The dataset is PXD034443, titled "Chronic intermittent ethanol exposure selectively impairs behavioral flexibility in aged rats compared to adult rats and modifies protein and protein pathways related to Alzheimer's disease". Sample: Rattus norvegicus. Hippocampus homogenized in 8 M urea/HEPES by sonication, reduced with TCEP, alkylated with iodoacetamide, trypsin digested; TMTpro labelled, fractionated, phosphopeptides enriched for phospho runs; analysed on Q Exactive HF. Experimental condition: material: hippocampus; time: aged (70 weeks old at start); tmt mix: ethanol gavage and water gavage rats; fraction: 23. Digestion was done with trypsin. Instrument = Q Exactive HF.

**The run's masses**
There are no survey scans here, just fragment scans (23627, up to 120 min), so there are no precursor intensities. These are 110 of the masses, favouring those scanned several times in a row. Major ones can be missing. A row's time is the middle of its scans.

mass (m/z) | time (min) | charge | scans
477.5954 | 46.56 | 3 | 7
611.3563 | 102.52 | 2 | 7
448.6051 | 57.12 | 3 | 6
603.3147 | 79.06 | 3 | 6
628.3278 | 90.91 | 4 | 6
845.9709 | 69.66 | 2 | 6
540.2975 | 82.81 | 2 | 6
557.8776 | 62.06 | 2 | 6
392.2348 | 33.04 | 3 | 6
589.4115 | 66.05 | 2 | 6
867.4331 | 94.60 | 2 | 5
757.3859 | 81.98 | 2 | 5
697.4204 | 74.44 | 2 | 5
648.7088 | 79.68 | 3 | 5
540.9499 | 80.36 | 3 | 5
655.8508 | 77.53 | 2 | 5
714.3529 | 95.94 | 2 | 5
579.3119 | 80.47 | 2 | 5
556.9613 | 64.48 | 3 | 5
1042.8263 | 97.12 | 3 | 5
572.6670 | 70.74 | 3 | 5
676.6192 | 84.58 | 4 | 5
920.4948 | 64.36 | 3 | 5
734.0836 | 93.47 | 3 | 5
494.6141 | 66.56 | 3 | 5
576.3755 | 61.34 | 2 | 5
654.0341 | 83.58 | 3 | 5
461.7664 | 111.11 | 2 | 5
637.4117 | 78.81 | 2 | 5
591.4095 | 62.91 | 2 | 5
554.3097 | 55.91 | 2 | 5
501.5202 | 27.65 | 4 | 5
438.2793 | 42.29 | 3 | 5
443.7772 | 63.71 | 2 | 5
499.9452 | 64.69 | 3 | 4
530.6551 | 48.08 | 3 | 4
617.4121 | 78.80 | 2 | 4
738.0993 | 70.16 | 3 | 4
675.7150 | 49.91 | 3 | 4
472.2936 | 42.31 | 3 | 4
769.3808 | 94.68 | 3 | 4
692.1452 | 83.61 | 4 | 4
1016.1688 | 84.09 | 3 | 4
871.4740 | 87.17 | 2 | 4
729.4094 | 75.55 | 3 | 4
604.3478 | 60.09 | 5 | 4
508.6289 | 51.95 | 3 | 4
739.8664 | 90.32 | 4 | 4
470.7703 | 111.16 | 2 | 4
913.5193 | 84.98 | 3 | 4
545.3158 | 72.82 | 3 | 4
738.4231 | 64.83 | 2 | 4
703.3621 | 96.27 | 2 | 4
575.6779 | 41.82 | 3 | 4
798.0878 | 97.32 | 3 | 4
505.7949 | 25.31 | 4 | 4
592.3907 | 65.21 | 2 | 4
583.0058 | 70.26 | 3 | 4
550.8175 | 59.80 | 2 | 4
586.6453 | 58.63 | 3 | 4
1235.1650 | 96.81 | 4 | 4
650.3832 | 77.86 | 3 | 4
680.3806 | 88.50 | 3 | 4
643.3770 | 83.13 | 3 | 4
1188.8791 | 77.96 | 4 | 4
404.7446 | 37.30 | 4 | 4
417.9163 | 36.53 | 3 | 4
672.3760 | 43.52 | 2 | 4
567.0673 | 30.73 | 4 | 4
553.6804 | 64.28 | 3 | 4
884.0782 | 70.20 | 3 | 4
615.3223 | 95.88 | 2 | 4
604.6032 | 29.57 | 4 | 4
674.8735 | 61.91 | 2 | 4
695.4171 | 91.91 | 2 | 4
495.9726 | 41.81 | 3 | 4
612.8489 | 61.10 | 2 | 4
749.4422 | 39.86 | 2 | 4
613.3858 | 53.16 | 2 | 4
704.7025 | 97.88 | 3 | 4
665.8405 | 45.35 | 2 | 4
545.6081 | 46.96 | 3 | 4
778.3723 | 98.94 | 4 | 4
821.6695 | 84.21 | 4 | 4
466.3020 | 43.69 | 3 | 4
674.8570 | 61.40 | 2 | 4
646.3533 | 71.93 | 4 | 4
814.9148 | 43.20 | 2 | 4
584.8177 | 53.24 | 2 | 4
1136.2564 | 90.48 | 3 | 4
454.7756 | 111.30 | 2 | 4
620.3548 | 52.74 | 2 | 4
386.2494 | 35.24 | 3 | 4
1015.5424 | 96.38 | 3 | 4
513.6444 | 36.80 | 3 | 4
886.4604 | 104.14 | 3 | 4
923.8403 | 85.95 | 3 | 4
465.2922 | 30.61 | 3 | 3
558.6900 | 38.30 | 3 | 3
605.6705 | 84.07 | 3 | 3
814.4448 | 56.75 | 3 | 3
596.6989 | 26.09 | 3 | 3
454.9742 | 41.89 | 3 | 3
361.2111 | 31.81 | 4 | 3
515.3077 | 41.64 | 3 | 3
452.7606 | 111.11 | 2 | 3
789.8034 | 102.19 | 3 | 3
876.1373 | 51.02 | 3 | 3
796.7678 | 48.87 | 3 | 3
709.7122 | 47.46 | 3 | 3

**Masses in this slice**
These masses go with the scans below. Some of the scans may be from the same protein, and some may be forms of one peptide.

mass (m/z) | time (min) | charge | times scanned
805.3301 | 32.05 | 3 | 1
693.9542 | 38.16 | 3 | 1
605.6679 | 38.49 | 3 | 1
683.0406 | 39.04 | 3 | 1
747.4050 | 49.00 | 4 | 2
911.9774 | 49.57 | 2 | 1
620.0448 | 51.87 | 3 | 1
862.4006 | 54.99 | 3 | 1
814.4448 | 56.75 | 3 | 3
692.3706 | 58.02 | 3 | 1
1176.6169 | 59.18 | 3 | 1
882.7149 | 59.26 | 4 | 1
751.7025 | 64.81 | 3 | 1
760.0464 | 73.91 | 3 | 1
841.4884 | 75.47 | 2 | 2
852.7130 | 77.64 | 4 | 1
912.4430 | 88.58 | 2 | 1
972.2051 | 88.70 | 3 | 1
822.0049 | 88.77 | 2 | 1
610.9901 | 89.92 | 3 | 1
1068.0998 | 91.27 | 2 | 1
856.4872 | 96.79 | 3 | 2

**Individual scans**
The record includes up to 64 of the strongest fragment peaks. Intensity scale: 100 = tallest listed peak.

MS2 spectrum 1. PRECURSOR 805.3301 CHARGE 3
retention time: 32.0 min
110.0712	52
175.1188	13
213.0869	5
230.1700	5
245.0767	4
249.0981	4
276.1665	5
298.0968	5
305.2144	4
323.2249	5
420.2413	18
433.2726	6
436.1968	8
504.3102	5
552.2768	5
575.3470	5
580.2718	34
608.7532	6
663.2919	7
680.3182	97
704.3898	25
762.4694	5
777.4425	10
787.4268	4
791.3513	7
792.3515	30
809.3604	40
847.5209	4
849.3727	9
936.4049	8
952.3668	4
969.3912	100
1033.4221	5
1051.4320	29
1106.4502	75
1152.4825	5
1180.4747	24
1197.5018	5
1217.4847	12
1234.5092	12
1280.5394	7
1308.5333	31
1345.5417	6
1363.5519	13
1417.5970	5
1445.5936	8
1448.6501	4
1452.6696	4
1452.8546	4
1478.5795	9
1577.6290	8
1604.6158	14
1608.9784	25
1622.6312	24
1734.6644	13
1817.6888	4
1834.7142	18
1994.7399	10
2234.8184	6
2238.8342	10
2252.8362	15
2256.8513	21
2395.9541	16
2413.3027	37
Peptide: [TMTpro]-DC[Carbamidomethyl]PDGSDEQHC[Carbamidomethyl]EPFC[Carbamidomethyl]TR (confidence 99%)
Protein: Sortilin-related receptor (Sorl1, P0DSP1)
Explained peaks: {"175.1188": "y1", "276.1665": "y2", "436.1968": "y3", "680.3182": "y5", "809.3604": "y6", "969.3912": "y7", "1106.4502": "y8", "1234.5092": "y9", "1363.5519": "y10", "1478.5795": "y11", "1622.6312": "y13", "1834.7142": "y15", "1994.7399": "y16", "420.2413": "b1", "580.2718": "b2", "792.3515": "b4", "849.3727": "b5", "936.4049": "b6", "1051.4320": "b7", "1180.4747": "b8", "1308.5333": "b9", "1445.5936": "b10", "1734.6644": "b12", "663.2919": "y5-NH3", "791.3513": "y6-H2O", "952.3668": "y7-NH3", "1217.4847": "y9-NH3", "608.7532": "y9-H2O++", "1345.5417": "y10-H2O", "1604.6158": "y13-H2O", "1817.6888": "y15-NH3", "1033.4221": "b7-H2O", "552.2768": "a2", "1152.4825": "a8", "1280.5394": "a9", "1417.5970": "a10", "213.0869": "internal PD", "245.0767": "internal DE", "298.0968": "internal HC[Carbamidomethyl]", "110.0712": "imm. H", "305.2144": "tag ion"}

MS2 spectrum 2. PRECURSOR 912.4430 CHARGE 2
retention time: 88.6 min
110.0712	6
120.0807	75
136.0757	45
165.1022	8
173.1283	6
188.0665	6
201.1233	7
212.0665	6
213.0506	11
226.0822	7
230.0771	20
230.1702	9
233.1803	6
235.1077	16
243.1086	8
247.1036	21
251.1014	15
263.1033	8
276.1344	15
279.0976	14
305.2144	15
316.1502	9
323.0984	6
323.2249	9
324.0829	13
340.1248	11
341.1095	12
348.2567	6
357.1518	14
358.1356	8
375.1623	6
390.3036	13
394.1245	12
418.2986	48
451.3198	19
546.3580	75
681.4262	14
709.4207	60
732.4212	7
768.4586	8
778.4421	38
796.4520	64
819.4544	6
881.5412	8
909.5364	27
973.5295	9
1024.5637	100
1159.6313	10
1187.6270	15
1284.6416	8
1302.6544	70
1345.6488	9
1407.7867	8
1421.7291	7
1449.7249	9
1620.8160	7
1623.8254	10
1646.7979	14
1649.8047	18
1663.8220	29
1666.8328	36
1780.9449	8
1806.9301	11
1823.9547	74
Peptide: [TMTpro]-LQYSLDYDFQNN (confidence 99%)
Protein: Synaptotagmin-1 (Syt1, P21707)
Explained peaks: {"247.1036": "y2", "375.1623": "y3", "418.2986": "b1", "546.3580": "b2", "709.4207": "b3", "796.4520": "b4", "909.5364": "b5", "1024.5637": "b6", "1187.6270": "b7", "1302.6544": "b8", "1449.7249": "b9", "230.0771": "y2-NH3", "357.1518": "y3-H2O", "358.1356": "y3-NH3", "778.4421": "b4-H2O", "1284.6416": "b8-H2O", "390.3036": "a1", "681.4262": "a3", "768.4586": "a4", "881.5412": "a5", "1159.6313": "a7", "1421.7291": "a9", "173.1283": "internal SL-CO", "201.1233": "internal SL", "235.1077": "internal DF-CO", "243.1086": "internal QN", "251.1014": "internal YS", "263.1033": "internal DF", "276.1344": "internal FQ", "279.0976": "internal DY", "316.1502": "internal SLD", "394.1245": "internal DYD", "120.0807": "imm. F", "136.0757": "imm. Y", "305.2144": "tag ion"}

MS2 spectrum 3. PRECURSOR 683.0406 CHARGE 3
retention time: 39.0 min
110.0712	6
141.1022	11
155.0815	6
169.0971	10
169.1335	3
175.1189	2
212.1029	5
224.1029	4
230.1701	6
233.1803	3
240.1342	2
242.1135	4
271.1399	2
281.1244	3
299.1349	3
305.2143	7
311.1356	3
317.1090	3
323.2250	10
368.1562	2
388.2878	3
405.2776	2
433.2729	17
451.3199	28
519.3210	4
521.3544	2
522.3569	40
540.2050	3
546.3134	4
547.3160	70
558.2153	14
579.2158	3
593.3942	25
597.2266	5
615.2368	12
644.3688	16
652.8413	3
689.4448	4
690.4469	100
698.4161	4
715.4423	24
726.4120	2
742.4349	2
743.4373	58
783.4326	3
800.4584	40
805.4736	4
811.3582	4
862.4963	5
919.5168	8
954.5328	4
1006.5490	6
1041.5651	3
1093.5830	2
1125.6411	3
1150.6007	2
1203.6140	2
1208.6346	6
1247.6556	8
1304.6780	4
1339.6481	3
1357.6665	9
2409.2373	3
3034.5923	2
Peptide: [TMTpro]-QNPVGPGSSGGDPAAK[TMTpro] (confidence 99%)
Protein: PRKC apoptosis WT1 regulator protein (Pawr, Q62627)
Explained peaks: {"451.3199": "y1", "522.3569": "y2", "593.3942": "y3", "690.4469": "y4", "805.4736": "y5", "862.4963": "y6", "919.5168": "y7", "1006.5490": "y8", "1093.5830": "y9", "1150.6007": "y10", "1247.6556": "y11", "1304.6780": "y12", "652.8413": "y12++", "433.2729": "b1", "547.3160": "b2", "644.3688": "b3", "743.4373": "b4", "800.4584": "b5", "954.5328": "b7", "1041.5651": "b8", "1357.6665": "b12", "726.4120": "b4-NH3", "783.4326": "b5-NH3", "1339.6481": "b12-H2O", "405.2776": "a1", "519.3210": "a2", "715.4423": "a4", "141.1022": "internal PA-CO", "155.0815": "internal GP", "169.0971": "internal PA", "212.1029": "internal NP", "224.1029": "internal PGS-H2O", "240.1342": "internal PAA", "242.1135": "internal PGS", "299.1349": "internal GPGS", "317.1090": "internal SGGD", "305.2143": "tag ion"}

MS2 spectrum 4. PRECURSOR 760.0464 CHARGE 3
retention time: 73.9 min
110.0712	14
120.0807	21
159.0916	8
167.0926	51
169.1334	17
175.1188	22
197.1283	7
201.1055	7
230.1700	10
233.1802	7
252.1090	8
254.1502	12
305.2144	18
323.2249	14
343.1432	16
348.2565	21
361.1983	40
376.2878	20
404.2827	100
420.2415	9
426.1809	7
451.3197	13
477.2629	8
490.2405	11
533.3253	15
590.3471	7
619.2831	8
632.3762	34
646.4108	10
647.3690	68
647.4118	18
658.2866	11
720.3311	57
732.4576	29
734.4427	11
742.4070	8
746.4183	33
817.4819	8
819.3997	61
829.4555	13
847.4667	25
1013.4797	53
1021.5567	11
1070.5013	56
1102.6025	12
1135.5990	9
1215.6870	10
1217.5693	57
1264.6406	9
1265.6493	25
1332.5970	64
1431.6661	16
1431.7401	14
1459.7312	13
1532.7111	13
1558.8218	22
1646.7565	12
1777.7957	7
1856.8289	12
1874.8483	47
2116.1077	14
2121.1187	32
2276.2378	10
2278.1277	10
Peptide: [TMTpro]-VPMNTVDFGH[Carbamidomethyl]VTEEWR (confidence 90%)
Protein: Synaptotagmin-1 (Syt1, P21707)
Explained peaks: {"175.1188": "y1", "361.1983": "y2", "490.2405": "y3", "619.2831": "y4", "720.3311": "y5", "819.3997": "y6", "1013.4797": "y7", "1070.5013": "y8", "1217.5693": "y9", "1332.5970": "y10", "1431.6661": "y11", "1532.7111": "y12", "1646.7565": "y13", "1777.7957": "y14", "1874.8483": "y15", "404.2827": "b1", "632.3762": "b3", "746.4183": "b4", "847.4667": "b5", "1265.6493": "b9", "1459.7312": "b10", "658.2866": "y10-NH3++", "1856.8289": "y15-H2O", "829.4555": "b5-H2O", "376.2878": "a1", "1431.7401": "a10", "2278.1277": "p", "252.1090": "internal GH[Carbamidomethyl]", "343.1432": "internal PMN", "110.0712": "imm. H", "120.0807": "imm. F", "159.0916": "imm. W", "305.2144": "tag ion"}

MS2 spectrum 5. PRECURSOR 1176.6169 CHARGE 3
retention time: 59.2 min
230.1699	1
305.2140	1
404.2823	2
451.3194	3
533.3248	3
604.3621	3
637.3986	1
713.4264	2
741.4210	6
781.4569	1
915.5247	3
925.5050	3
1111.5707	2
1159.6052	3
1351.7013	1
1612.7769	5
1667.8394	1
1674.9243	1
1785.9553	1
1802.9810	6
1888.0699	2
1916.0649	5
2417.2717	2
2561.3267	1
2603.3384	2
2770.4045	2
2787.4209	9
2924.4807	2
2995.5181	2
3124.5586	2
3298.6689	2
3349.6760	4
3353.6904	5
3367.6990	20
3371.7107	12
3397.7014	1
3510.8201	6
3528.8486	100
Peptide: [TMTpro]-VEAHPENNRPIIQIPSSTEGEGSGSWK[TMTpro] (confidence 99%)
Protein: Phospholipid phosphatase-related protein type 4 (Plppr4, Q7TMB7)
Explained peaks: {"451.3194": "y1", "637.3986": "y2", "781.4569": "y4", "925.5050": "y6", "1111.5707": "y8", "1612.7769": "y13", "2561.3267": "y21", "2787.4209": "y23", "2924.4807": "y24", "2995.5181": "y25", "3124.5586": "y26", "404.2823": "b1", "533.3248": "b2", "604.3621": "b3", "741.4210": "b4", "1351.7013": "b9", "1674.9243": "b12", "1802.9810": "b13", "1916.0649": "b14", "2417.2717": "b19", "2603.3384": "b21", "2770.4045": "y23-NH3", "1785.9553": "b13-NH3", "713.4264": "a4", "1888.0699": "a14", "305.2140": "tag ion"}

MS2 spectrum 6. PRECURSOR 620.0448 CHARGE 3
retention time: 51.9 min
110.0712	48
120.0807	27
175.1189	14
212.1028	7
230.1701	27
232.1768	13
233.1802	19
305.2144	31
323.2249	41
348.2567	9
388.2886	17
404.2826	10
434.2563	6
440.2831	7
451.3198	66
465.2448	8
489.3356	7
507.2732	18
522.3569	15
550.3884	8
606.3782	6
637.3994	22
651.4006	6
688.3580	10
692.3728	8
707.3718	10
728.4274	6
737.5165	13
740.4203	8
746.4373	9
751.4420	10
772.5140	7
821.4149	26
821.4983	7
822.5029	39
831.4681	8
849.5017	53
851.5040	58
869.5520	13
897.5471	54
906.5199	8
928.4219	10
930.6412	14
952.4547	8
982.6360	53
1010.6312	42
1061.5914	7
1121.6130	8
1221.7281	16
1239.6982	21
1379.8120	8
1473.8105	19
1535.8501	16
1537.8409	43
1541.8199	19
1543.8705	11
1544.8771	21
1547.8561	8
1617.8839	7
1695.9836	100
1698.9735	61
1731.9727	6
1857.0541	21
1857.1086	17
Peptide: [TMTpro]-K[TMTpro]C[Carbamidomethyl]IPNWK[TMTpro] (confidence 99%)
Protein: Sortilin-related receptor (Sorl1, P0DSP1)
Explained peaks: {"451.3198": "y1", "637.3994": "y2", "751.4420": "y3", "1121.6130": "y6", "737.5165": "b1", "897.5471": "b2", "1010.6312": "b3", "1221.7281": "b5", "831.4681": "y4-NH3", "869.5520": "a2", "982.6360": "a3", "305.2144": "tag ion"}

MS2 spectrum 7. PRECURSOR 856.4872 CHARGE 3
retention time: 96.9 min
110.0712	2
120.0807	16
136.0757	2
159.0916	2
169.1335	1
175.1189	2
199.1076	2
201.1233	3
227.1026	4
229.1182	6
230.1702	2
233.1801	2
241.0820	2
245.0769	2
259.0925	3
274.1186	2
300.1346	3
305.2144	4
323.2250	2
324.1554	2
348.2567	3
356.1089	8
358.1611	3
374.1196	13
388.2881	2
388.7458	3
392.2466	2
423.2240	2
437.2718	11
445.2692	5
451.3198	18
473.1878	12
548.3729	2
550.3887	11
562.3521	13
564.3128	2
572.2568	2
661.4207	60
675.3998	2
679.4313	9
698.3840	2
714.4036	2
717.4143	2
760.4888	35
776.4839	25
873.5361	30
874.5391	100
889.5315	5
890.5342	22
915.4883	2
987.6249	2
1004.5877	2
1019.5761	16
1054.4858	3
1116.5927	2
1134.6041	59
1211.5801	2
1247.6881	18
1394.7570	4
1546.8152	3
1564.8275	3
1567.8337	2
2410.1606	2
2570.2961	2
Peptide: [TMTpro]-SGLVVEEDLFSTLPPEVK[TMTpro] (confidence 99%)
Protein: Volume-regulated anion channel subunit LRRC8A (Lrrc8a, Q4V8I7)
Explained peaks: {"451.3198": "y1", "550.3887": "y2", "679.4313": "y3", "776.4839": "y4", "388.7458": "y4++", "873.5361": "y5", "437.2718": "y5++", "392.2466": "b1", "562.3521": "b3", "661.4207": "b4", "760.4888": "b5", "889.5315": "b6", "199.1076": "internal PE-CO", "201.1233": "internal VE-CO", "227.1026": "internal PE", "229.1182": "internal VE", "241.0820": "internal EE-H2O", "245.0769": "internal ED", "259.0925": "internal EE", "324.1554": "internal PPE", "356.1089": "internal EED-H2O", "358.1611": "internal VEE", "374.1196": "internal EED", "423.2240": "internal PPEV", "473.1878": "internal VEED", "120.0807": "imm. F", "305.2144": "tag ion"}

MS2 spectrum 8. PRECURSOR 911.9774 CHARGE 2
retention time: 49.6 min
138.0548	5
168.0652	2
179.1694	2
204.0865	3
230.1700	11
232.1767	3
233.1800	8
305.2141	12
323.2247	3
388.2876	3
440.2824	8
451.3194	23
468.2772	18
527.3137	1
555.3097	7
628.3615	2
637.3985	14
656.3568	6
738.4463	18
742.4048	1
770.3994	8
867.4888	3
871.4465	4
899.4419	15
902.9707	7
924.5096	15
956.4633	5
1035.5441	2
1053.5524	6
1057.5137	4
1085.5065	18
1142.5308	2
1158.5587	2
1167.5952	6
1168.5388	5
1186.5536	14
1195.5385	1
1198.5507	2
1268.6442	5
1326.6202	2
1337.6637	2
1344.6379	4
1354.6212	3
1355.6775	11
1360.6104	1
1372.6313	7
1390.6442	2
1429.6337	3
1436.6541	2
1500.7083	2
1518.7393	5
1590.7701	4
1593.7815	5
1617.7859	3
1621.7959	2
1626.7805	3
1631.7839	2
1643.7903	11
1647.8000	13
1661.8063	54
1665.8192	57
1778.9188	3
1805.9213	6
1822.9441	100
Peptide: [TMTpro]-YSTNEGETWK[TMTpro] (confidence 99%)
Protein: Sortilin-related receptor (Sorl1, P0DSP1)
Explained peaks: {"451.3194": "y1", "637.3985": "y2", "738.4463": "y3", "867.4888": "y4", "924.5096": "y5", "1053.5524": "y6", "1167.5952": "y7", "1268.6442": "y8", "1355.6775": "y9", "468.2772": "b1", "555.3097": "b2", "656.3568": "b3", "770.3994": "b4", "899.4419": "b5", "956.4633": "b6", "1085.5065": "b7", "1186.5536": "b8", "1372.6313": "b9", "1035.5441": "y6-H2O", "1337.6637": "y9-H2O", "1168.5388": "b8-H2O", "1354.6212": "b9-H2O", "440.2824": "a1", "527.3137": "a2", "628.3615": "a3", "742.4048": "a4", "871.4465": "a5", "1057.5137": "a7", "1158.5587": "a8", "1344.6379": "a9", "902.9707": "p-H2O++", "1822.9441": "p", "305.2141": "tag ion"}

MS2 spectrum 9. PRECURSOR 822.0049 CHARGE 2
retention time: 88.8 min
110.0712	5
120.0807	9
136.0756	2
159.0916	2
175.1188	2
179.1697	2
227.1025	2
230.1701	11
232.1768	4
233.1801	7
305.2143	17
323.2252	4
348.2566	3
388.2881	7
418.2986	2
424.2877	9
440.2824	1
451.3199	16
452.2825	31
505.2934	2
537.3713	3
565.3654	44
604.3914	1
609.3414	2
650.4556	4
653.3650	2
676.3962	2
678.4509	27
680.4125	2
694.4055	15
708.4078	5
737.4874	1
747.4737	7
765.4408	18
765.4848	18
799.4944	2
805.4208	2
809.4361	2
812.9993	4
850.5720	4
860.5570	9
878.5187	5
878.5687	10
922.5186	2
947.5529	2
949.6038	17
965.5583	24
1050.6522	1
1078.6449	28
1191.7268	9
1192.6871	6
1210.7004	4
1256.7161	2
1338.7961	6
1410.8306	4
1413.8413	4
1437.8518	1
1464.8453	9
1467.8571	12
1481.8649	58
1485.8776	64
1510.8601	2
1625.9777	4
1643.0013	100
Peptide: [TMTpro]-FLLSLAENK[TMTpro] (confidence 99%)
Protein: C-Maf-inducing protein (Cmip, A0A0G2JYB9)
Explained peaks: {"451.3199": "y1", "694.4055": "y3", "765.4408": "y4", "878.5187": "y5", "965.5583": "y6", "1191.7268": "y8", "452.2825": "b1", "565.3654": "b2", "678.4509": "b3", "765.4848": "b4", "878.5687": "b5", "949.6038": "b6", "1078.6449": "b7", "1192.6871": "b8", "676.3962": "y3-H2O", "947.5529": "y6-H2O", "747.4737": "b4-H2O", "860.5570": "b5-H2O", "424.2877": "a1", "537.3713": "a2", "650.4556": "a3", "737.4874": "a4", "850.5720": "a5", "1050.6522": "a7", "812.9993": "p-H2O++", "1643.0013": "p", "120.0807": "imm. F", "305.2143": "tag ion"}

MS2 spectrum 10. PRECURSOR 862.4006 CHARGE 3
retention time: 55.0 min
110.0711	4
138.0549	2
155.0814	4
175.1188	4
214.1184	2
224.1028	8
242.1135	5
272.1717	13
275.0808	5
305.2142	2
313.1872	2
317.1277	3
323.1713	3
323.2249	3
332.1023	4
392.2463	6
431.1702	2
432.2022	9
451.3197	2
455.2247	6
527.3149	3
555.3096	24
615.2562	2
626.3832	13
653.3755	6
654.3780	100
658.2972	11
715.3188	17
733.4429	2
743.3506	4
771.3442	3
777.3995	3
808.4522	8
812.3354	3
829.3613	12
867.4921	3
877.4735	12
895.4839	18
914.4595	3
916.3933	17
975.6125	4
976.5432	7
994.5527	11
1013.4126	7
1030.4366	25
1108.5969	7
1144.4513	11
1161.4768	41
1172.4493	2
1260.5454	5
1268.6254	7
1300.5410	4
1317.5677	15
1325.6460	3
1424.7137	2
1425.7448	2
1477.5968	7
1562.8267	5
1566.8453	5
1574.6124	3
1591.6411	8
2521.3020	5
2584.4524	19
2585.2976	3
Peptide: [TMTpro]-SYVPGSVNC[Carbamidomethyl]GVMNSNGPEC[Carbamidomethyl]PR (confidence 99%)
Protein: Nuclear distribution protein nudE-like 1 (Ndel1, Q78PB6)
Explained peaks: {"175.1188": "y1", "272.1717": "y2", "432.2022": "y3", "658.2972": "y5", "715.3188": "y6", "829.3613": "y7", "916.3933": "y8", "1030.4366": "y9", "1161.4768": "y10", "1260.5454": "y11", "1317.5677": "y12", "1477.5968": "y13", "1591.6411": "y14", "392.2463": "b1", "555.3096": "b2", "654.3780": "b3", "808.4522": "b5", "895.4839": "b6", "994.5527": "b7", "1108.5969": "b8", "1268.6254": "b9", "1325.6460": "b10", "1424.7137": "b11", "812.3354": "y7-NH3", "1013.4126": "y9-NH3", "1144.4513": "y10-NH3", "1300.5410": "y12-NH3", "1574.6124": "y14-NH3", "877.4735": "b6-H2O", "976.5432": "b7-H2O", "527.3149": "a2", "626.3832": "a3", "867.4921": "a6", "155.0814": "internal PG", "214.1184": "internal VN", "224.1028": "internal PGS-H2O", "242.1135": "internal PGS", "275.0808": "internal NC[Carbamidomethyl]", "317.1277": "internal C[Carbamidomethyl]GV", "332.1023": "internal NC[Carbamidomethyl]G", "431.1702": "internal VNC[Carbamidomethyl]G", "455.2247": "internal PGSVN", "615.2562": "internal PGSVNC[Carbamidomethyl]", "305.2142": "tag ion"}

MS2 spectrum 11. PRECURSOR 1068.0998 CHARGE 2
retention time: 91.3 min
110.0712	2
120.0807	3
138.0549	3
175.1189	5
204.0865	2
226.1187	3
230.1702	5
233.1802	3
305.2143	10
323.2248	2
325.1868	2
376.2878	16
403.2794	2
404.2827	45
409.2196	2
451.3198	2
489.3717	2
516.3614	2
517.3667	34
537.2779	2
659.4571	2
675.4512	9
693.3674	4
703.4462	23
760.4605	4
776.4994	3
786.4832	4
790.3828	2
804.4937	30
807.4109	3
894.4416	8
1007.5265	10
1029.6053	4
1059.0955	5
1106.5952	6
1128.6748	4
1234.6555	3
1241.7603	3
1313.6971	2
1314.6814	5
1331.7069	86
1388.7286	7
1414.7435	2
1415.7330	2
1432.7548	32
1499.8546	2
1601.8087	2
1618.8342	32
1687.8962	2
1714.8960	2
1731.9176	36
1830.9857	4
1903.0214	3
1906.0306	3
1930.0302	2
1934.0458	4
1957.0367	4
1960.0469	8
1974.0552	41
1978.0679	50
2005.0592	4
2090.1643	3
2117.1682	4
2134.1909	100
Peptide: [TMTpro]-VLWTPQVLSNGVQFSR (confidence 99%)
Protein: Galactose mutarotase (Galm, Q66HG4)
Explained peaks: {"175.1189": "y1", "409.2196": "y3", "537.2779": "y4", "693.3674": "y6", "807.4109": "y7", "894.4416": "y8", "1007.5265": "y9", "1106.5952": "y10", "1234.6555": "y11", "1331.7069": "y12", "1432.7548": "y13", "1618.8342": "y14", "1731.9176": "y15", "404.2827": "b1", "517.3667": "b2", "703.4462": "b3", "804.4937": "b4", "1029.6053": "b6", "1128.6748": "b7", "1241.7603": "b8", "1499.8546": "b11", "790.3828": "y7-NH3", "1313.6971": "y12-H2O", "1314.6814": "y12-NH3", "1414.7435": "y13-H2O", "1415.7330": "y13-NH3", "1601.8087": "y14-NH3", "1714.8960": "y15-NH3", "786.4832": "b4-H2O", "376.2878": "a1", "489.3717": "a2", "675.4512": "a3", "776.4994": "a4", "1059.0955": "p-H2O++", "226.1187": "internal PQ", "325.1868": "internal PQV", "120.0807": "imm. F", "305.2143": "tag ion"}

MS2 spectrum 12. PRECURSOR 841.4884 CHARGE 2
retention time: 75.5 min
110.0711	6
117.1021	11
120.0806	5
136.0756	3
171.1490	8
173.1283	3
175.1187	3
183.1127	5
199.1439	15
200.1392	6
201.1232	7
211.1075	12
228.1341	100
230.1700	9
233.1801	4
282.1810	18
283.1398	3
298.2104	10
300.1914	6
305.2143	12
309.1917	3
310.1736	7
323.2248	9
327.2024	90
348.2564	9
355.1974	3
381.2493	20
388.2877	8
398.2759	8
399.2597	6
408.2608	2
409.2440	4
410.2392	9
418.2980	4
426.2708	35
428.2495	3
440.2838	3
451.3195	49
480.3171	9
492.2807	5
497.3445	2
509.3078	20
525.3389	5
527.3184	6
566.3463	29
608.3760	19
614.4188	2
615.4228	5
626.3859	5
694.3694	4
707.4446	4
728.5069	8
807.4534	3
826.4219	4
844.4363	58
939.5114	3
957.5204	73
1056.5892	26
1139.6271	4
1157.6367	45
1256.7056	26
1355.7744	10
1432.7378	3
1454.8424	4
Peptide: VQVVVTVLDYDK[TMTpro] (confidence 99%)
Protein: Synaptotagmin-1 (Syt1, P21707) (or a close relative)
Explained peaks: {"451.3195": "y1", "566.3463": "y2", "844.4363": "y4", "957.5204": "y5", "1056.5892": "y6", "1157.6367": "y7", "1256.7056": "y8", "1355.7744": "y9", "1454.8424": "y10", "228.1341": "b2", "327.2024": "b3", "426.2708": "b4", "525.3389": "b5", "626.3859": "b6", "826.4219": "y4-H2O", "939.5114": "y5-H2O", "1139.6271": "y7-H2O", "211.1075": "b2-NH3", "309.1917": "b3-H2O", "310.1736": "b3-NH3", "408.2608": "b4-H2O", "409.2440": "b4-NH3", "608.3760": "b6-H2O", "707.4446": "b7-H2O", "200.1392": "a2", "398.2759": "a4", "497.3445": "a5", "171.1490": "internal VV-CO", "173.1283": "internal VT-CO", "183.1127": "internal VT-H2O", "199.1439": "internal VV", "201.1232": "internal VT", "282.1810": "internal VVT-H2O", "298.2104": "internal VVV", "300.1914": "internal VVT", "399.2597": "internal VVVT", "136.0756": "imm. Y", "305.2143": "tag ion"}

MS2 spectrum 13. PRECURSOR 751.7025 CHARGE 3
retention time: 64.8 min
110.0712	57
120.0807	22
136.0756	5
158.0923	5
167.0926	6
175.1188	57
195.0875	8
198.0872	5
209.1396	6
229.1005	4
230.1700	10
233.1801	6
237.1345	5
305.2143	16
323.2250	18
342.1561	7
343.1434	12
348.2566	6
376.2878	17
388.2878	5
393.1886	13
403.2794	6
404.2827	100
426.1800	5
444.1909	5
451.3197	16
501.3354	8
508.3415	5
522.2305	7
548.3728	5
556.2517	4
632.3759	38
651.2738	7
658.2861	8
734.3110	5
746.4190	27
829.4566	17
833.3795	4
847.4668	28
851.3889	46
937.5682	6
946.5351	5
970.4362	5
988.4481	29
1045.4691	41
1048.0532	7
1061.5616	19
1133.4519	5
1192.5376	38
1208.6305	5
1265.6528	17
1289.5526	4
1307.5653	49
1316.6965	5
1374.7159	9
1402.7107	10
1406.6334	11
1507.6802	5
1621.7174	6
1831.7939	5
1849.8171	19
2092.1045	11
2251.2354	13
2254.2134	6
Against scan 4, the neutral mass is about 25.03 Da lighter. The peaks in common include scan 4's b1, b3, b4, b5, b9 and y1. Shifted by that mass: that scan's y7 to 988.4481, y8 to 1045.4691, y9 to 1192.5376, y10 to 1307.5653, y11 to 1406.6334.
Peptide: [TMTpro]-VPMNTVDFGHVTEEW[Dioxidation]R (confidence 90%)
Protein: Synaptotagmin-1 (Syt1, P21707)
Explained peaks: {"175.1188": "y1", "393.1886": "y2", "522.2305": "y3", "651.2738": "y4", "851.3889": "y6", "988.4481": "y7", "1045.4691": "y8", "1192.5376": "y9", "1307.5653": "y10", "1406.6334": "y11", "1507.6802": "y12", "1621.7174": "y13", "1849.8171": "y15", "404.2827": "b1", "501.3354": "b2", "632.3759": "b3", "746.4190": "b4", "847.4668": "b5", "946.5351": "b6", "1061.5616": "b7", "1208.6305": "b8", "1265.6528": "b9", "1402.7107": "b10", "158.0923": "y1-NH3", "734.3110": "y5-H2O", "833.3795": "y6-H2O", "970.4362": "y7-H2O", "1289.5526": "y10-H2O", "1831.7939": "y15-H2O", "829.4566": "b5-H2O", "376.2878": "a1", "1374.7159": "a10", "167.0926": "internal GH-CO", "195.0875": "internal GH", "209.1396": "internal HV-CO", "229.1005": "internal PM", "237.1345": "internal HV", "342.1561": "internal FGH", "343.1434": "internal PMN", "444.1909": "internal PMNT", "658.2861": "internal PMNTVD", "110.0712": "imm. H", "120.0807": "imm. F", "305.2143": "tag ion"}

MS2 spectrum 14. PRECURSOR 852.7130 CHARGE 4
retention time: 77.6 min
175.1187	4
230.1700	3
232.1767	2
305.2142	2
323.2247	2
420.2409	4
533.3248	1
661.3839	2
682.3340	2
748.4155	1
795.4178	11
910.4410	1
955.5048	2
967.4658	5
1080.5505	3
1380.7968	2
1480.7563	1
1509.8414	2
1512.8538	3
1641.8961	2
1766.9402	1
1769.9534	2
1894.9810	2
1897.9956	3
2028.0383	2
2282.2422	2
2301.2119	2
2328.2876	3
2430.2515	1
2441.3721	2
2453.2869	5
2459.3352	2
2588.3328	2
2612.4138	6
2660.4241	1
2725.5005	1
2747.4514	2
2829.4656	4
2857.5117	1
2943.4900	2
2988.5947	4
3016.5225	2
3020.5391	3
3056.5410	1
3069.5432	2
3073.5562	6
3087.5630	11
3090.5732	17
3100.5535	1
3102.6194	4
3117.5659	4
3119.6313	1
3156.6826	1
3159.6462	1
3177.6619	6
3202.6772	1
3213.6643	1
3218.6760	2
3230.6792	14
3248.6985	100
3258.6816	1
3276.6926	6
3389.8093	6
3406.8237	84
Peptide: [TMTpro]-DLQSAEK[TMTpro]EEQEK[TMTpro]LGDIC[Carbamidomethyl]FSLR (confidence 99%)
Protein: Synaptotagmin-1 (Syt1, P21707)
Explained peaks: {"175.1187": "y1", "682.3340": "y5", "795.4178": "y6", "910.4410": "y7", "967.4658": "y8", "1080.5505": "y9", "1512.8538": "y10", "1641.8961": "y11", "1769.9534": "y12", "2028.0383": "y14", "2660.4241": "y17", "2747.4514": "y18", "2988.5947": "y20", "420.2409": "b1", "533.3248": "b2", "661.3839": "b3", "748.4155": "b4", "1380.7968": "b7", "1509.8414": "b8", "1766.9402": "b10", "2328.2876": "b12", "2441.3721": "b13", "2857.5117": "y19-H2O", "3102.6194": "b19-H2O", "305.2142": "tag ion"}

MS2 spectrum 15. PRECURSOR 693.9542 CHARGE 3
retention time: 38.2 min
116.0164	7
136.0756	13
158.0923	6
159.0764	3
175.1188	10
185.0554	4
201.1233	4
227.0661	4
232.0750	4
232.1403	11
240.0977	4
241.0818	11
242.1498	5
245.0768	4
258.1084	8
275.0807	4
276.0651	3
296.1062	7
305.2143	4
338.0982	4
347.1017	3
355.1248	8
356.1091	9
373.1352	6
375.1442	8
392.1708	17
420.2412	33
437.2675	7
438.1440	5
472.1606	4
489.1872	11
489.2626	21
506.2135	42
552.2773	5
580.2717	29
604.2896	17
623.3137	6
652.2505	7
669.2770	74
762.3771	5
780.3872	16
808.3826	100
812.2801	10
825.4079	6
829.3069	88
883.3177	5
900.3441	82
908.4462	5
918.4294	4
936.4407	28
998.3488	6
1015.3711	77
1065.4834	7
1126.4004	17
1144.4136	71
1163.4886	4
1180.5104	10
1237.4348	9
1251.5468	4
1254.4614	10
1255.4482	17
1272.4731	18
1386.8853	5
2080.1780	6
Peptide: [TMTpro]-DC[Carbamidomethyl]DLQEDAC[Carbamidomethyl]YNC[Carbamidomethyl]GR (confidence 99%)
Protein: CCHC-type zinc finger nucleic acid binding protein (Cnbp, P62634)
Explained peaks: {"175.1188": "y1", "232.1403": "y2", "392.1708": "y3", "506.2135": "y4", "669.2770": "y5", "829.3069": "y6", "900.3441": "y7", "1015.3711": "y8", "1144.4136": "y9", "1272.4731": "y10", "420.2412": "b1", "580.2717": "b2", "808.3826": "b4", "936.4407": "b5", "1065.4834": "b6", "1180.5104": "b7", "1251.5468": "b8", "158.0923": "y1-NH3", "375.1442": "y3-NH3", "489.1872": "y4-NH3", "652.2505": "y5-NH3", "812.2801": "y6-NH3", "883.3177": "y7-NH3", "998.3488": "y8-NH3", "1126.4004": "y9-H2O", "1254.4614": "y10-H2O", "1255.4482": "y10-NH3", "918.4294": "b5-H2O", "1163.4886": "b7-NH3", "552.2773": "a2", "780.3872": "a4", "908.4462": "a5", "227.0661": "internal ED-H2O", "232.0750": "internal AC[Carbamidomethyl]", "240.0977": "internal QE-H2O", "242.1498": "internal LQ", "245.0768": "internal ED", "258.1084": "internal QE", "275.0807": "internal NC[Carbamidomethyl]", "276.0651": "internal C[Carbamidomethyl]D", "347.1017": "internal DAC[Carbamidomethyl]", "355.1248": "internal QED-H2O", "373.1352": "internal QED", "438.1440": "internal C[Carbamidomethyl]YN", "136.0756": "imm. Y", "305.2143": "tag ion"}

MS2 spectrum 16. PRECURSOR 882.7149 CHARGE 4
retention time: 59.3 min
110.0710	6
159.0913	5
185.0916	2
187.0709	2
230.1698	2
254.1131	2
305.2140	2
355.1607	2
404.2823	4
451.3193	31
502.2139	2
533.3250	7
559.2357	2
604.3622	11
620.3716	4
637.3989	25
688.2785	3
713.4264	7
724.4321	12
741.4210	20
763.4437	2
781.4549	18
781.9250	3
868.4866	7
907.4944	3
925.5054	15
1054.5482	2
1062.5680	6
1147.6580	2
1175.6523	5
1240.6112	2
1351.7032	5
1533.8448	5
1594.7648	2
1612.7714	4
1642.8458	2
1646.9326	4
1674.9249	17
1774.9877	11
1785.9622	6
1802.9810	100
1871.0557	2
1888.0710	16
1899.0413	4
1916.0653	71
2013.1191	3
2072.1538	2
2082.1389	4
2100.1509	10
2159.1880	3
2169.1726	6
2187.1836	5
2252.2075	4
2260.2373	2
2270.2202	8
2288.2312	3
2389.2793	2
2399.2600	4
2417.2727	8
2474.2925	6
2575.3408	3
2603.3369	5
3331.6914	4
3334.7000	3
The same neutral mass as scan 5, in a different charge state and at about the same time. The peaks in common include that scan's b14, b19, b21, y1, y2, y4, y6 and y13.
Peptide: [TMTpro]-VEAHPENNRPIIQIPSSTEGEGSGSWK[TMTpro] (confidence 99%)
Protein: Phospholipid phosphatase-related protein type 4 (Plppr4, Q7TMB7)
Explained peaks: {"451.3193": "y1", "637.3989": "y2", "724.4321": "y3", "781.4549": "y4", "868.4866": "y5", "925.5054": "y6", "1054.5482": "y7", "1240.6112": "y9", "1612.7714": "y13", "404.2823": "b1", "533.3250": "b2", "604.3622": "b3", "741.4210": "b4", "1351.7032": "b9", "1674.9249": "b12", "1802.9810": "b13", "1916.0653": "b14", "2013.1191": "b15", "2100.1509": "b16", "2187.1836": "b17", "2288.2312": "b18", "2417.2727": "b19", "2474.2925": "b20", "2603.3369": "b21", "620.3716": "y2-NH3", "763.4437": "y4-H2O", "907.4944": "y6-H2O", "1594.7648": "y13-H2O", "1785.9622": "b13-NH3", "1899.0413": "b14-NH3", "2082.1389": "b16-H2O", "2169.1726": "b17-H2O", "2270.2202": "b18-H2O", "2399.2600": "b19-H2O", "713.4264": "a4", "1646.9326": "a12", "1774.9877": "a13", "1888.0710": "a14", "2072.1538": "a16", "2159.1880": "a17", "2260.2373": "a18", "2389.2793": "a19", "2575.3408": "a21", "185.0916": "internal PS", "187.0709": "internal EG", "502.2139": "internal PSSTE", "559.2357": "internal PSSTEG", "110.0710": "imm. H", "159.0913": "imm. W", "305.2140": "tag ion"}

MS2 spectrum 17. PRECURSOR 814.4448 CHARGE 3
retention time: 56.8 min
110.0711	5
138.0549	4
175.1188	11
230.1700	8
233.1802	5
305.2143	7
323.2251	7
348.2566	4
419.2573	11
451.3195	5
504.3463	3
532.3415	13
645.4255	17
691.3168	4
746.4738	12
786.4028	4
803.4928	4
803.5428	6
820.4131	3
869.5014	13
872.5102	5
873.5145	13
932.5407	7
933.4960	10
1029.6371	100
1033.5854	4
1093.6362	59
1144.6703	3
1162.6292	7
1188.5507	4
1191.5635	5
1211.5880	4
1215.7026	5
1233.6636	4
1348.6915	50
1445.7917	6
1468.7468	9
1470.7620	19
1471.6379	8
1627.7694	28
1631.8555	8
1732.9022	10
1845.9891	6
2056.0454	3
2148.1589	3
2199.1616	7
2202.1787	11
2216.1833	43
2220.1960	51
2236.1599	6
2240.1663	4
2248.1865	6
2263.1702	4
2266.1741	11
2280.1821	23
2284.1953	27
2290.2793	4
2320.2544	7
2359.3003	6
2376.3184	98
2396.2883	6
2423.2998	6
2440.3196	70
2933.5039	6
Peptide: [TMTpro]-NLLTGETEADPEM[Oxidation]IK[TMTpro]R (confidence 99%)
Protein: CLPTM1 regulator of GABA type A receptor forward trafficking (Clptm1, A0ABK0M049)
Explained peaks: {"175.1188": "y1", "1093.6362": "y6", "419.2573": "b1", "532.3415": "b2", "645.4255": "b3", "746.4738": "b4", "803.4928": "b5", "932.5407": "b6", "1033.5854": "b7", "1162.6292": "b8", "1233.6636": "b9", "1348.6915": "b10", "803.5428": "y4-CH4SO", "1029.6371": "y6-CH4SO", "1144.6703": "y7-CH4SO", "1215.7026": "y8-CH4SO", "1445.7917": "y10-CH4SO", "1631.8555": "y12-CH4SO", "1732.9022": "y13-CH4SO", "1845.9891": "y14-CH4SO", "504.3463": "a2", "305.2143": "tag ion"}

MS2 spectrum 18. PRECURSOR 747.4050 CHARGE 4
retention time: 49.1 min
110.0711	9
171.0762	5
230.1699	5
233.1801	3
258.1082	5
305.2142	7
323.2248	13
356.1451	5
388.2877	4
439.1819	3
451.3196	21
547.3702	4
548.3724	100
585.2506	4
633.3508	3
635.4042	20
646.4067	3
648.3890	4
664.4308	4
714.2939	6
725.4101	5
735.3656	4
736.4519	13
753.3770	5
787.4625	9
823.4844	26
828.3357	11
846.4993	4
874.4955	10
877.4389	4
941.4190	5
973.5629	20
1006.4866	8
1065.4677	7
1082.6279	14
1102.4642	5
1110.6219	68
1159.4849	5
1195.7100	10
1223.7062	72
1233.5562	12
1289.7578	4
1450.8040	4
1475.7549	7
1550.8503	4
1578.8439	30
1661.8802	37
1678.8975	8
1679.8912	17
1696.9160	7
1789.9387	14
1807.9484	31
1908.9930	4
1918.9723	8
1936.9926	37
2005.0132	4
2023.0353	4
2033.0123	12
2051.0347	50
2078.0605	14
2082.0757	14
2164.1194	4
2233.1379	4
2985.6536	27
Peptide: [TMTpro]-PGSSQLVHIPEETQENISTSPK[TMTpro] (confidence 99%)
Protein: Phospholipid phosphatase-related protein type 4 (Plppr4, Q7TMB7)
Explained peaks: {"451.3196": "y1", "548.3724": "y2", "635.4042": "y3", "736.4519": "y4", "823.4844": "y5", "633.3508": "b4", "874.4955": "b6", "973.5629": "b7", "1110.6219": "b8", "1223.7062": "b9", "725.4101": "b11++", "1578.8439": "b12", "1679.8912": "b13", "1807.9484": "b14", "1936.9926": "b15", "2051.0347": "b16", "2164.1194": "b17", "1661.8802": "b13-H2O", "1789.9387": "b14-H2O", "1918.9723": "b15-H2O", "2033.0123": "b16-H2O", "2233.1379": "b18-H2O", "846.4993": "a6", "1082.6279": "a8", "1195.7100": "a9", "1550.8503": "a12", "1908.9930": "a15", "2023.0353": "a16", "258.1082": "internal QE", "356.1451": "internal PEE", "585.2506": "internal PEETQ", "714.2939": "internal PEETQE", "110.0711": "imm. H", "305.2142": "tag ion"}

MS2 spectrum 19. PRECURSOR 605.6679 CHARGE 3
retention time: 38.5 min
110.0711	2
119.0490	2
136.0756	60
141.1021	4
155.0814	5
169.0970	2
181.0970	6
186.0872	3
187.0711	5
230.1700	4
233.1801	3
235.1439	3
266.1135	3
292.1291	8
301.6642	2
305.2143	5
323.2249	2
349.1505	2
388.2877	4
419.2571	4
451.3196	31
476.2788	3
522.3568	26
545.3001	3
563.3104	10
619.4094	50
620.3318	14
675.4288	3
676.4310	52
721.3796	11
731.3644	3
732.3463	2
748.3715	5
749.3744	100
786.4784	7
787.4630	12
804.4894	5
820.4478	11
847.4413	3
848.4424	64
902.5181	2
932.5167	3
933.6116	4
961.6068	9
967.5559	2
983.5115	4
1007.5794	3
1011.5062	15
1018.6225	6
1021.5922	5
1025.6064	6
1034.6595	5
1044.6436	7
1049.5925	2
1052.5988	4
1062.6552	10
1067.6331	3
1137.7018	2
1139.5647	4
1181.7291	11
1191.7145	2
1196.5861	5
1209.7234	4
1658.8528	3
Peptide: [TMTpro]-NGSGEVYQGPAK[TMTpro] (confidence 99%)
Protein: Peroxisomal multifunctional enzyme type 2 (Hsd17b4, P97852)
Explained peaks: {"451.3196": "y1", "522.3568": "y2", "619.4094": "y3", "676.4310": "y4", "804.4894": "y5", "967.5559": "y6", "419.2571": "b1", "476.2788": "b2", "563.3104": "b3", "620.3318": "b4", "749.3744": "b5", "848.4424": "b6", "1011.5062": "b7", "1139.5647": "b8", "1196.5861": "b9", "787.4630": "y5-NH3", "1049.5925": "y7-NH3", "545.3001": "b3-H2O", "731.3644": "b5-H2O", "732.3463": "b5-NH3", "721.3796": "a5", "820.4478": "a6", "983.5115": "a7", "141.1021": "internal PA-CO", "155.0814": "internal GP", "169.0970": "internal PA", "186.0872": "internal QG", "187.0711": "internal GE", "292.1291": "internal YQ", "349.1505": "internal YQG", "136.0756": "imm. Y", "305.2143": "tag ion"}

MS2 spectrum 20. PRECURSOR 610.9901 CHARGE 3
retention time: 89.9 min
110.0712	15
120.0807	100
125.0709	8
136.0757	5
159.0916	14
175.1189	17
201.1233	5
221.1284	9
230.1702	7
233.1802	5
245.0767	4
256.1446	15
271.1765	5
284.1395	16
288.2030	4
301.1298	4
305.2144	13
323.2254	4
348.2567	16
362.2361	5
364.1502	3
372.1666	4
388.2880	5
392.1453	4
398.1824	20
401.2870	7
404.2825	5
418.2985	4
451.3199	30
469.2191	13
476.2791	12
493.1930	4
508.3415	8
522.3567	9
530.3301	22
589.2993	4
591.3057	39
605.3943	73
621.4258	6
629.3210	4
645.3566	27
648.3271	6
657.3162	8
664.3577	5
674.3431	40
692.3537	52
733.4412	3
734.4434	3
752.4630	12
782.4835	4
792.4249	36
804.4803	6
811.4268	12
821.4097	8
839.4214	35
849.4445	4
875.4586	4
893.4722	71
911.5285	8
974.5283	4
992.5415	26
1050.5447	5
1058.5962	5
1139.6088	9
Peptide: [TMTpro]-GNDTFVTFDEILR (confidence 99%)
Protein: Double-strand break repair protein MRE11 (Mre11, Q9JIM0)
Explained peaks: {"175.1189": "y1", "288.2030": "y2", "401.2870": "y3", "530.3301": "y4", "645.3566": "y5", "792.4249": "y6", "893.4722": "y7", "992.5415": "y8", "1139.6088": "y9", "362.2361": "b1", "476.2791": "b2", "591.3057": "b3", "692.3537": "b4", "839.4214": "b5", "271.1765": "y2-NH3", "875.4586": "y7-H2O", "974.5283": "y8-H2O", "674.3431": "b4-H2O", "821.4097": "b5-H2O", "664.3577": "a4", "811.4268": "a5", "201.1233": "internal VT", "245.0767": "internal DE", "364.1502": "internal DTF", "392.1453": "internal FDE", "493.1930": "internal TFDE", "120.0807": "imm. F", "305.2144": "tag ion"}

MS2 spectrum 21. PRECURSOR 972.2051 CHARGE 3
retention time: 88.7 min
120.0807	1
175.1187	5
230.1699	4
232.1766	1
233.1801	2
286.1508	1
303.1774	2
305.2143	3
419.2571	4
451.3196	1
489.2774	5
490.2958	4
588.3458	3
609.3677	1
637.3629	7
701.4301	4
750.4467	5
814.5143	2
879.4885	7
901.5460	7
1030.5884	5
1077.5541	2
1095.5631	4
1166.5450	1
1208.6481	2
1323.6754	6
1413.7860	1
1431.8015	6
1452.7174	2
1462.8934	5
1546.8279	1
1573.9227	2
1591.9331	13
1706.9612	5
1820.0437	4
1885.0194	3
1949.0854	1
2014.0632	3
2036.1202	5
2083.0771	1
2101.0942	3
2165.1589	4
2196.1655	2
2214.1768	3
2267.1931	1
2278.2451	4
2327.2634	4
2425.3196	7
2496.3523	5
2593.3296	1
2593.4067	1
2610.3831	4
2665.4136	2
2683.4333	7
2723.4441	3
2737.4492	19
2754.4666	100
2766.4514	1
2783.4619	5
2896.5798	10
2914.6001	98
Peptide: [TMTpro]-NAFLESELDEK[TMTpro]ESLLVSVQR (confidence 99%)
Protein: Nuclear distribution protein nudE-like 1 (Ndel1, Q78PB6)
Explained peaks: {"175.1187": "y1", "303.1774": "y2", "489.2774": "y4", "588.3458": "y5", "701.4301": "y6", "814.5143": "y7", "901.5460": "y8", "1030.5884": "y9", "1462.8934": "y10", "1591.9331": "y11", "1706.9612": "y12", "1820.0437": "y13", "1949.0854": "y14", "2036.1202": "y15", "2165.1589": "y16", "2278.2451": "y17", "2425.3196": "y18", "2496.3523": "y19", "419.2571": "b1", "490.2958": "b2", "637.3629": "b3", "750.4467": "b4", "879.4885": "b5", "1095.5631": "b7", "1208.6481": "b8", "1323.6754": "b9", "1452.7174": "b10", "1885.0194": "b11", "2014.0632": "b12", "2101.0942": "b13", "2214.1768": "b14", "2327.2634": "b15", "286.1508": "y2-NH3", "1573.9227": "y11-H2O", "1077.5541": "b7-H2O", "2083.0771": "b13-H2O", "2196.1655": "b14-H2O", "2723.4441": "b19-NH3", "609.3677": "a3", "2914.6001": "p", "120.0807": "imm. F", "305.2143": "tag ion"}

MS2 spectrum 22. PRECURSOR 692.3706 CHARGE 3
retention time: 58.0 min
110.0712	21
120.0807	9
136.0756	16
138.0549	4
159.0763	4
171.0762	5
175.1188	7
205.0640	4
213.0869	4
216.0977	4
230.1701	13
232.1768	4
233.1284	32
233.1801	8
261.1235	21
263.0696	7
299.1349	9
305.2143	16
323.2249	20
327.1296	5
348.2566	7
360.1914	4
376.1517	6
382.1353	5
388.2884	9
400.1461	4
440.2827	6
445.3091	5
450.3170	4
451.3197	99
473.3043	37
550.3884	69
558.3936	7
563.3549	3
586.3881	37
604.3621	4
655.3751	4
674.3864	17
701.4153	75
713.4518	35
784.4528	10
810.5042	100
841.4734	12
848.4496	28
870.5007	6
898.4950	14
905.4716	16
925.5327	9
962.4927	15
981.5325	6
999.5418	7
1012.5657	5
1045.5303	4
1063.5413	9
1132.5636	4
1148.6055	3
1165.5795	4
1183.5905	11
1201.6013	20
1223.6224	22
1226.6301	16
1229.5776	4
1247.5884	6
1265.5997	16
Peptide: [TMTpro]-PALDM[Oxidation]GGTSDPYVK[TMTpro] (confidence 99%)
Protein: Synaptotagmin-1 (Syt1, P21707) (or a close relative)
Explained peaks: {"451.3197": "y1", "550.3884": "y2", "713.4518": "y3", "810.5042": "y4", "925.5327": "y5", "1012.5657": "y6", "473.3043": "b2", "586.3881": "b3", "701.4153": "b4", "848.4496": "b5", "905.4716": "b6", "962.4927": "b7", "1063.5413": "b8", "1265.5997": "b10", "784.4528": "b5-CH4SO", "841.4734": "b6-CH4SO", "898.4950": "b7-CH4SO", "999.5418": "b8-CH4SO", "1045.5303": "b8-H2O", "1132.5636": "b9-H2O", "1201.6013": "b10-CH4SO", "1247.5884": "b10-H2O", "445.3091": "a2", "558.3936": "a3", "159.0763": "internal GT", "205.0640": "internal M[Oxidation]G", "213.0869": "internal DP", "216.0977": "internal GGT", "233.1284": "internal PY-CO", "261.1235": "internal PY", "263.0696": "internal DM[Oxidation]", "360.1914": "internal PYV", "376.1517": "internal LDM[Oxidation]", "136.0756": "imm. Y", "305.2143": "tag ion"}

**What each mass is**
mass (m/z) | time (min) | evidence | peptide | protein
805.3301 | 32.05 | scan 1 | [TMTpro]-DC[Carbamidomethyl]PDGSDEQHC[Carbamidomethyl]EPFC[Carbamidomethyl]TR | Sorl1
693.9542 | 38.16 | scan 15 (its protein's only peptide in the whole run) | [TMTpro]-DC[Carbamidomethyl]DLQEDAC[Carbamidomethyl]YNC[Carbamidomethyl]GR | Cnbp (rests on one peptide)
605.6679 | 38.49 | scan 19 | [TMTpro]-NGSGEVYQGPAK[TMTpro] | Hsd17b4
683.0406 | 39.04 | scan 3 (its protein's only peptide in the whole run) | [TMTpro]-QNPVGPGSSGGDPAAK[TMTpro] | Pawr (rests on one peptide)
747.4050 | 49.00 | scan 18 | [TMTpro]-PGSSQLVHIPEETQENISTSPK[TMTpro] | Plppr4
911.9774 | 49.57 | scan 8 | [TMTpro]-YSTNEGETWK[TMTpro] | Sorl1
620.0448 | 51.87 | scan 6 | [TMTpro]-K[TMTpro]C[Carbamidomethyl]IPNWK[TMTpro] | Sorl1
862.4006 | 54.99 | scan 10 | [TMTpro]-SYVPGSVNC[Carbamidomethyl]GVMNSNGPEC[Carbamidomethyl]PR | Ndel1
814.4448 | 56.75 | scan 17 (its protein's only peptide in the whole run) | [TMTpro]-NLLTGETEADPEM[Oxidation]IK[TMTpro]R | Clptm1 (rests on one peptide)
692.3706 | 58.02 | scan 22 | [TMTpro]-PALDM[Oxidation]GGTSDPYVK[TMTpro] | Syt1 (or a close relative)
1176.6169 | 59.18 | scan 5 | [TMTpro]-VEAHPENNRPIIQIPSSTEGEGSGSWK[TMTpro] | Plppr4
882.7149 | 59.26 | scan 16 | [TMTpro]-VEAHPENNRPIIQIPSSTEGEGSGSWK[TMTpro] | Plppr4
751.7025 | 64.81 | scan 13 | [TMTpro]-VPMNTVDFGHVTEEW[Dioxidation]R | Syt1
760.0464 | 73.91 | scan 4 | [TMTpro]-VPMNTVDFGH[Carbamidomethyl]VTEEWR | Syt1
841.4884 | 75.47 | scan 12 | VQVVVTVLDYDK[TMTpro] | Syt1 (or a close relative)
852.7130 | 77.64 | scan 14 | [TMTpro]-DLQSAEK[TMTpro]EEQEK[TMTpro]LGDIC[Carbamidomethyl]FSLR | Syt1
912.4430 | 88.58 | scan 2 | [TMTpro]-LQYSLDYDFQNN | Syt1
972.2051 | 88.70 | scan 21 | [TMTpro]-NAFLESELDEK[TMTpro]ESLLVSVQR | Ndel1
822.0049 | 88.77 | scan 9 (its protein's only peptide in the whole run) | [TMTpro]-FLLSLAENK[TMTpro] | Cmip (rests on one peptide)
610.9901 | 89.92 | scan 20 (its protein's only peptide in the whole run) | [TMTpro]-GNDTFVTFDEILR | Mre11 (rests on one peptide)
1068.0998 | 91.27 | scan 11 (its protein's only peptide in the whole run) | [TMTpro]-VLWTPQVLSNGVQFSR | Galm (rests on one peptide)
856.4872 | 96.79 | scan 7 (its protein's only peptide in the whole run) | [TMTpro]-SGLVVEEDLFSTLPPEVK[TMTpro] | Lrrc8a (rests on one peptide)

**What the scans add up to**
- Scans 1, 6 and 8: 3 peptides of Sortilin-related receptor (Sorl1, P0DSP1). These scans cover residues 563-572, 1261-1277 and 1483-1489 of its 2215 residues.
- Scans 2, 4, 12, 13, 14 and 22: 5 peptides of Synaptotagmin-1 (Syt1, P21707). These scans cover residues 145-156, 169-182, 245-281 and 355-366 of its 421 residues. 2 of the peptides could also come from a close relative.
- Scans 5, 16 and 18: 2 peptides of Phospholipid phosphatase-related protein type 4 (Plppr4, Q7TMB7). These scans cover residues 530-551 and 625-651 of its 766 residues.
- Scans 10 and 21: 2 peptides of Nuclear distribution protein nudE-like 1 (Ndel1, Q78PB6). These scans cover residues 150-169 and 285-305 of its 345 residues.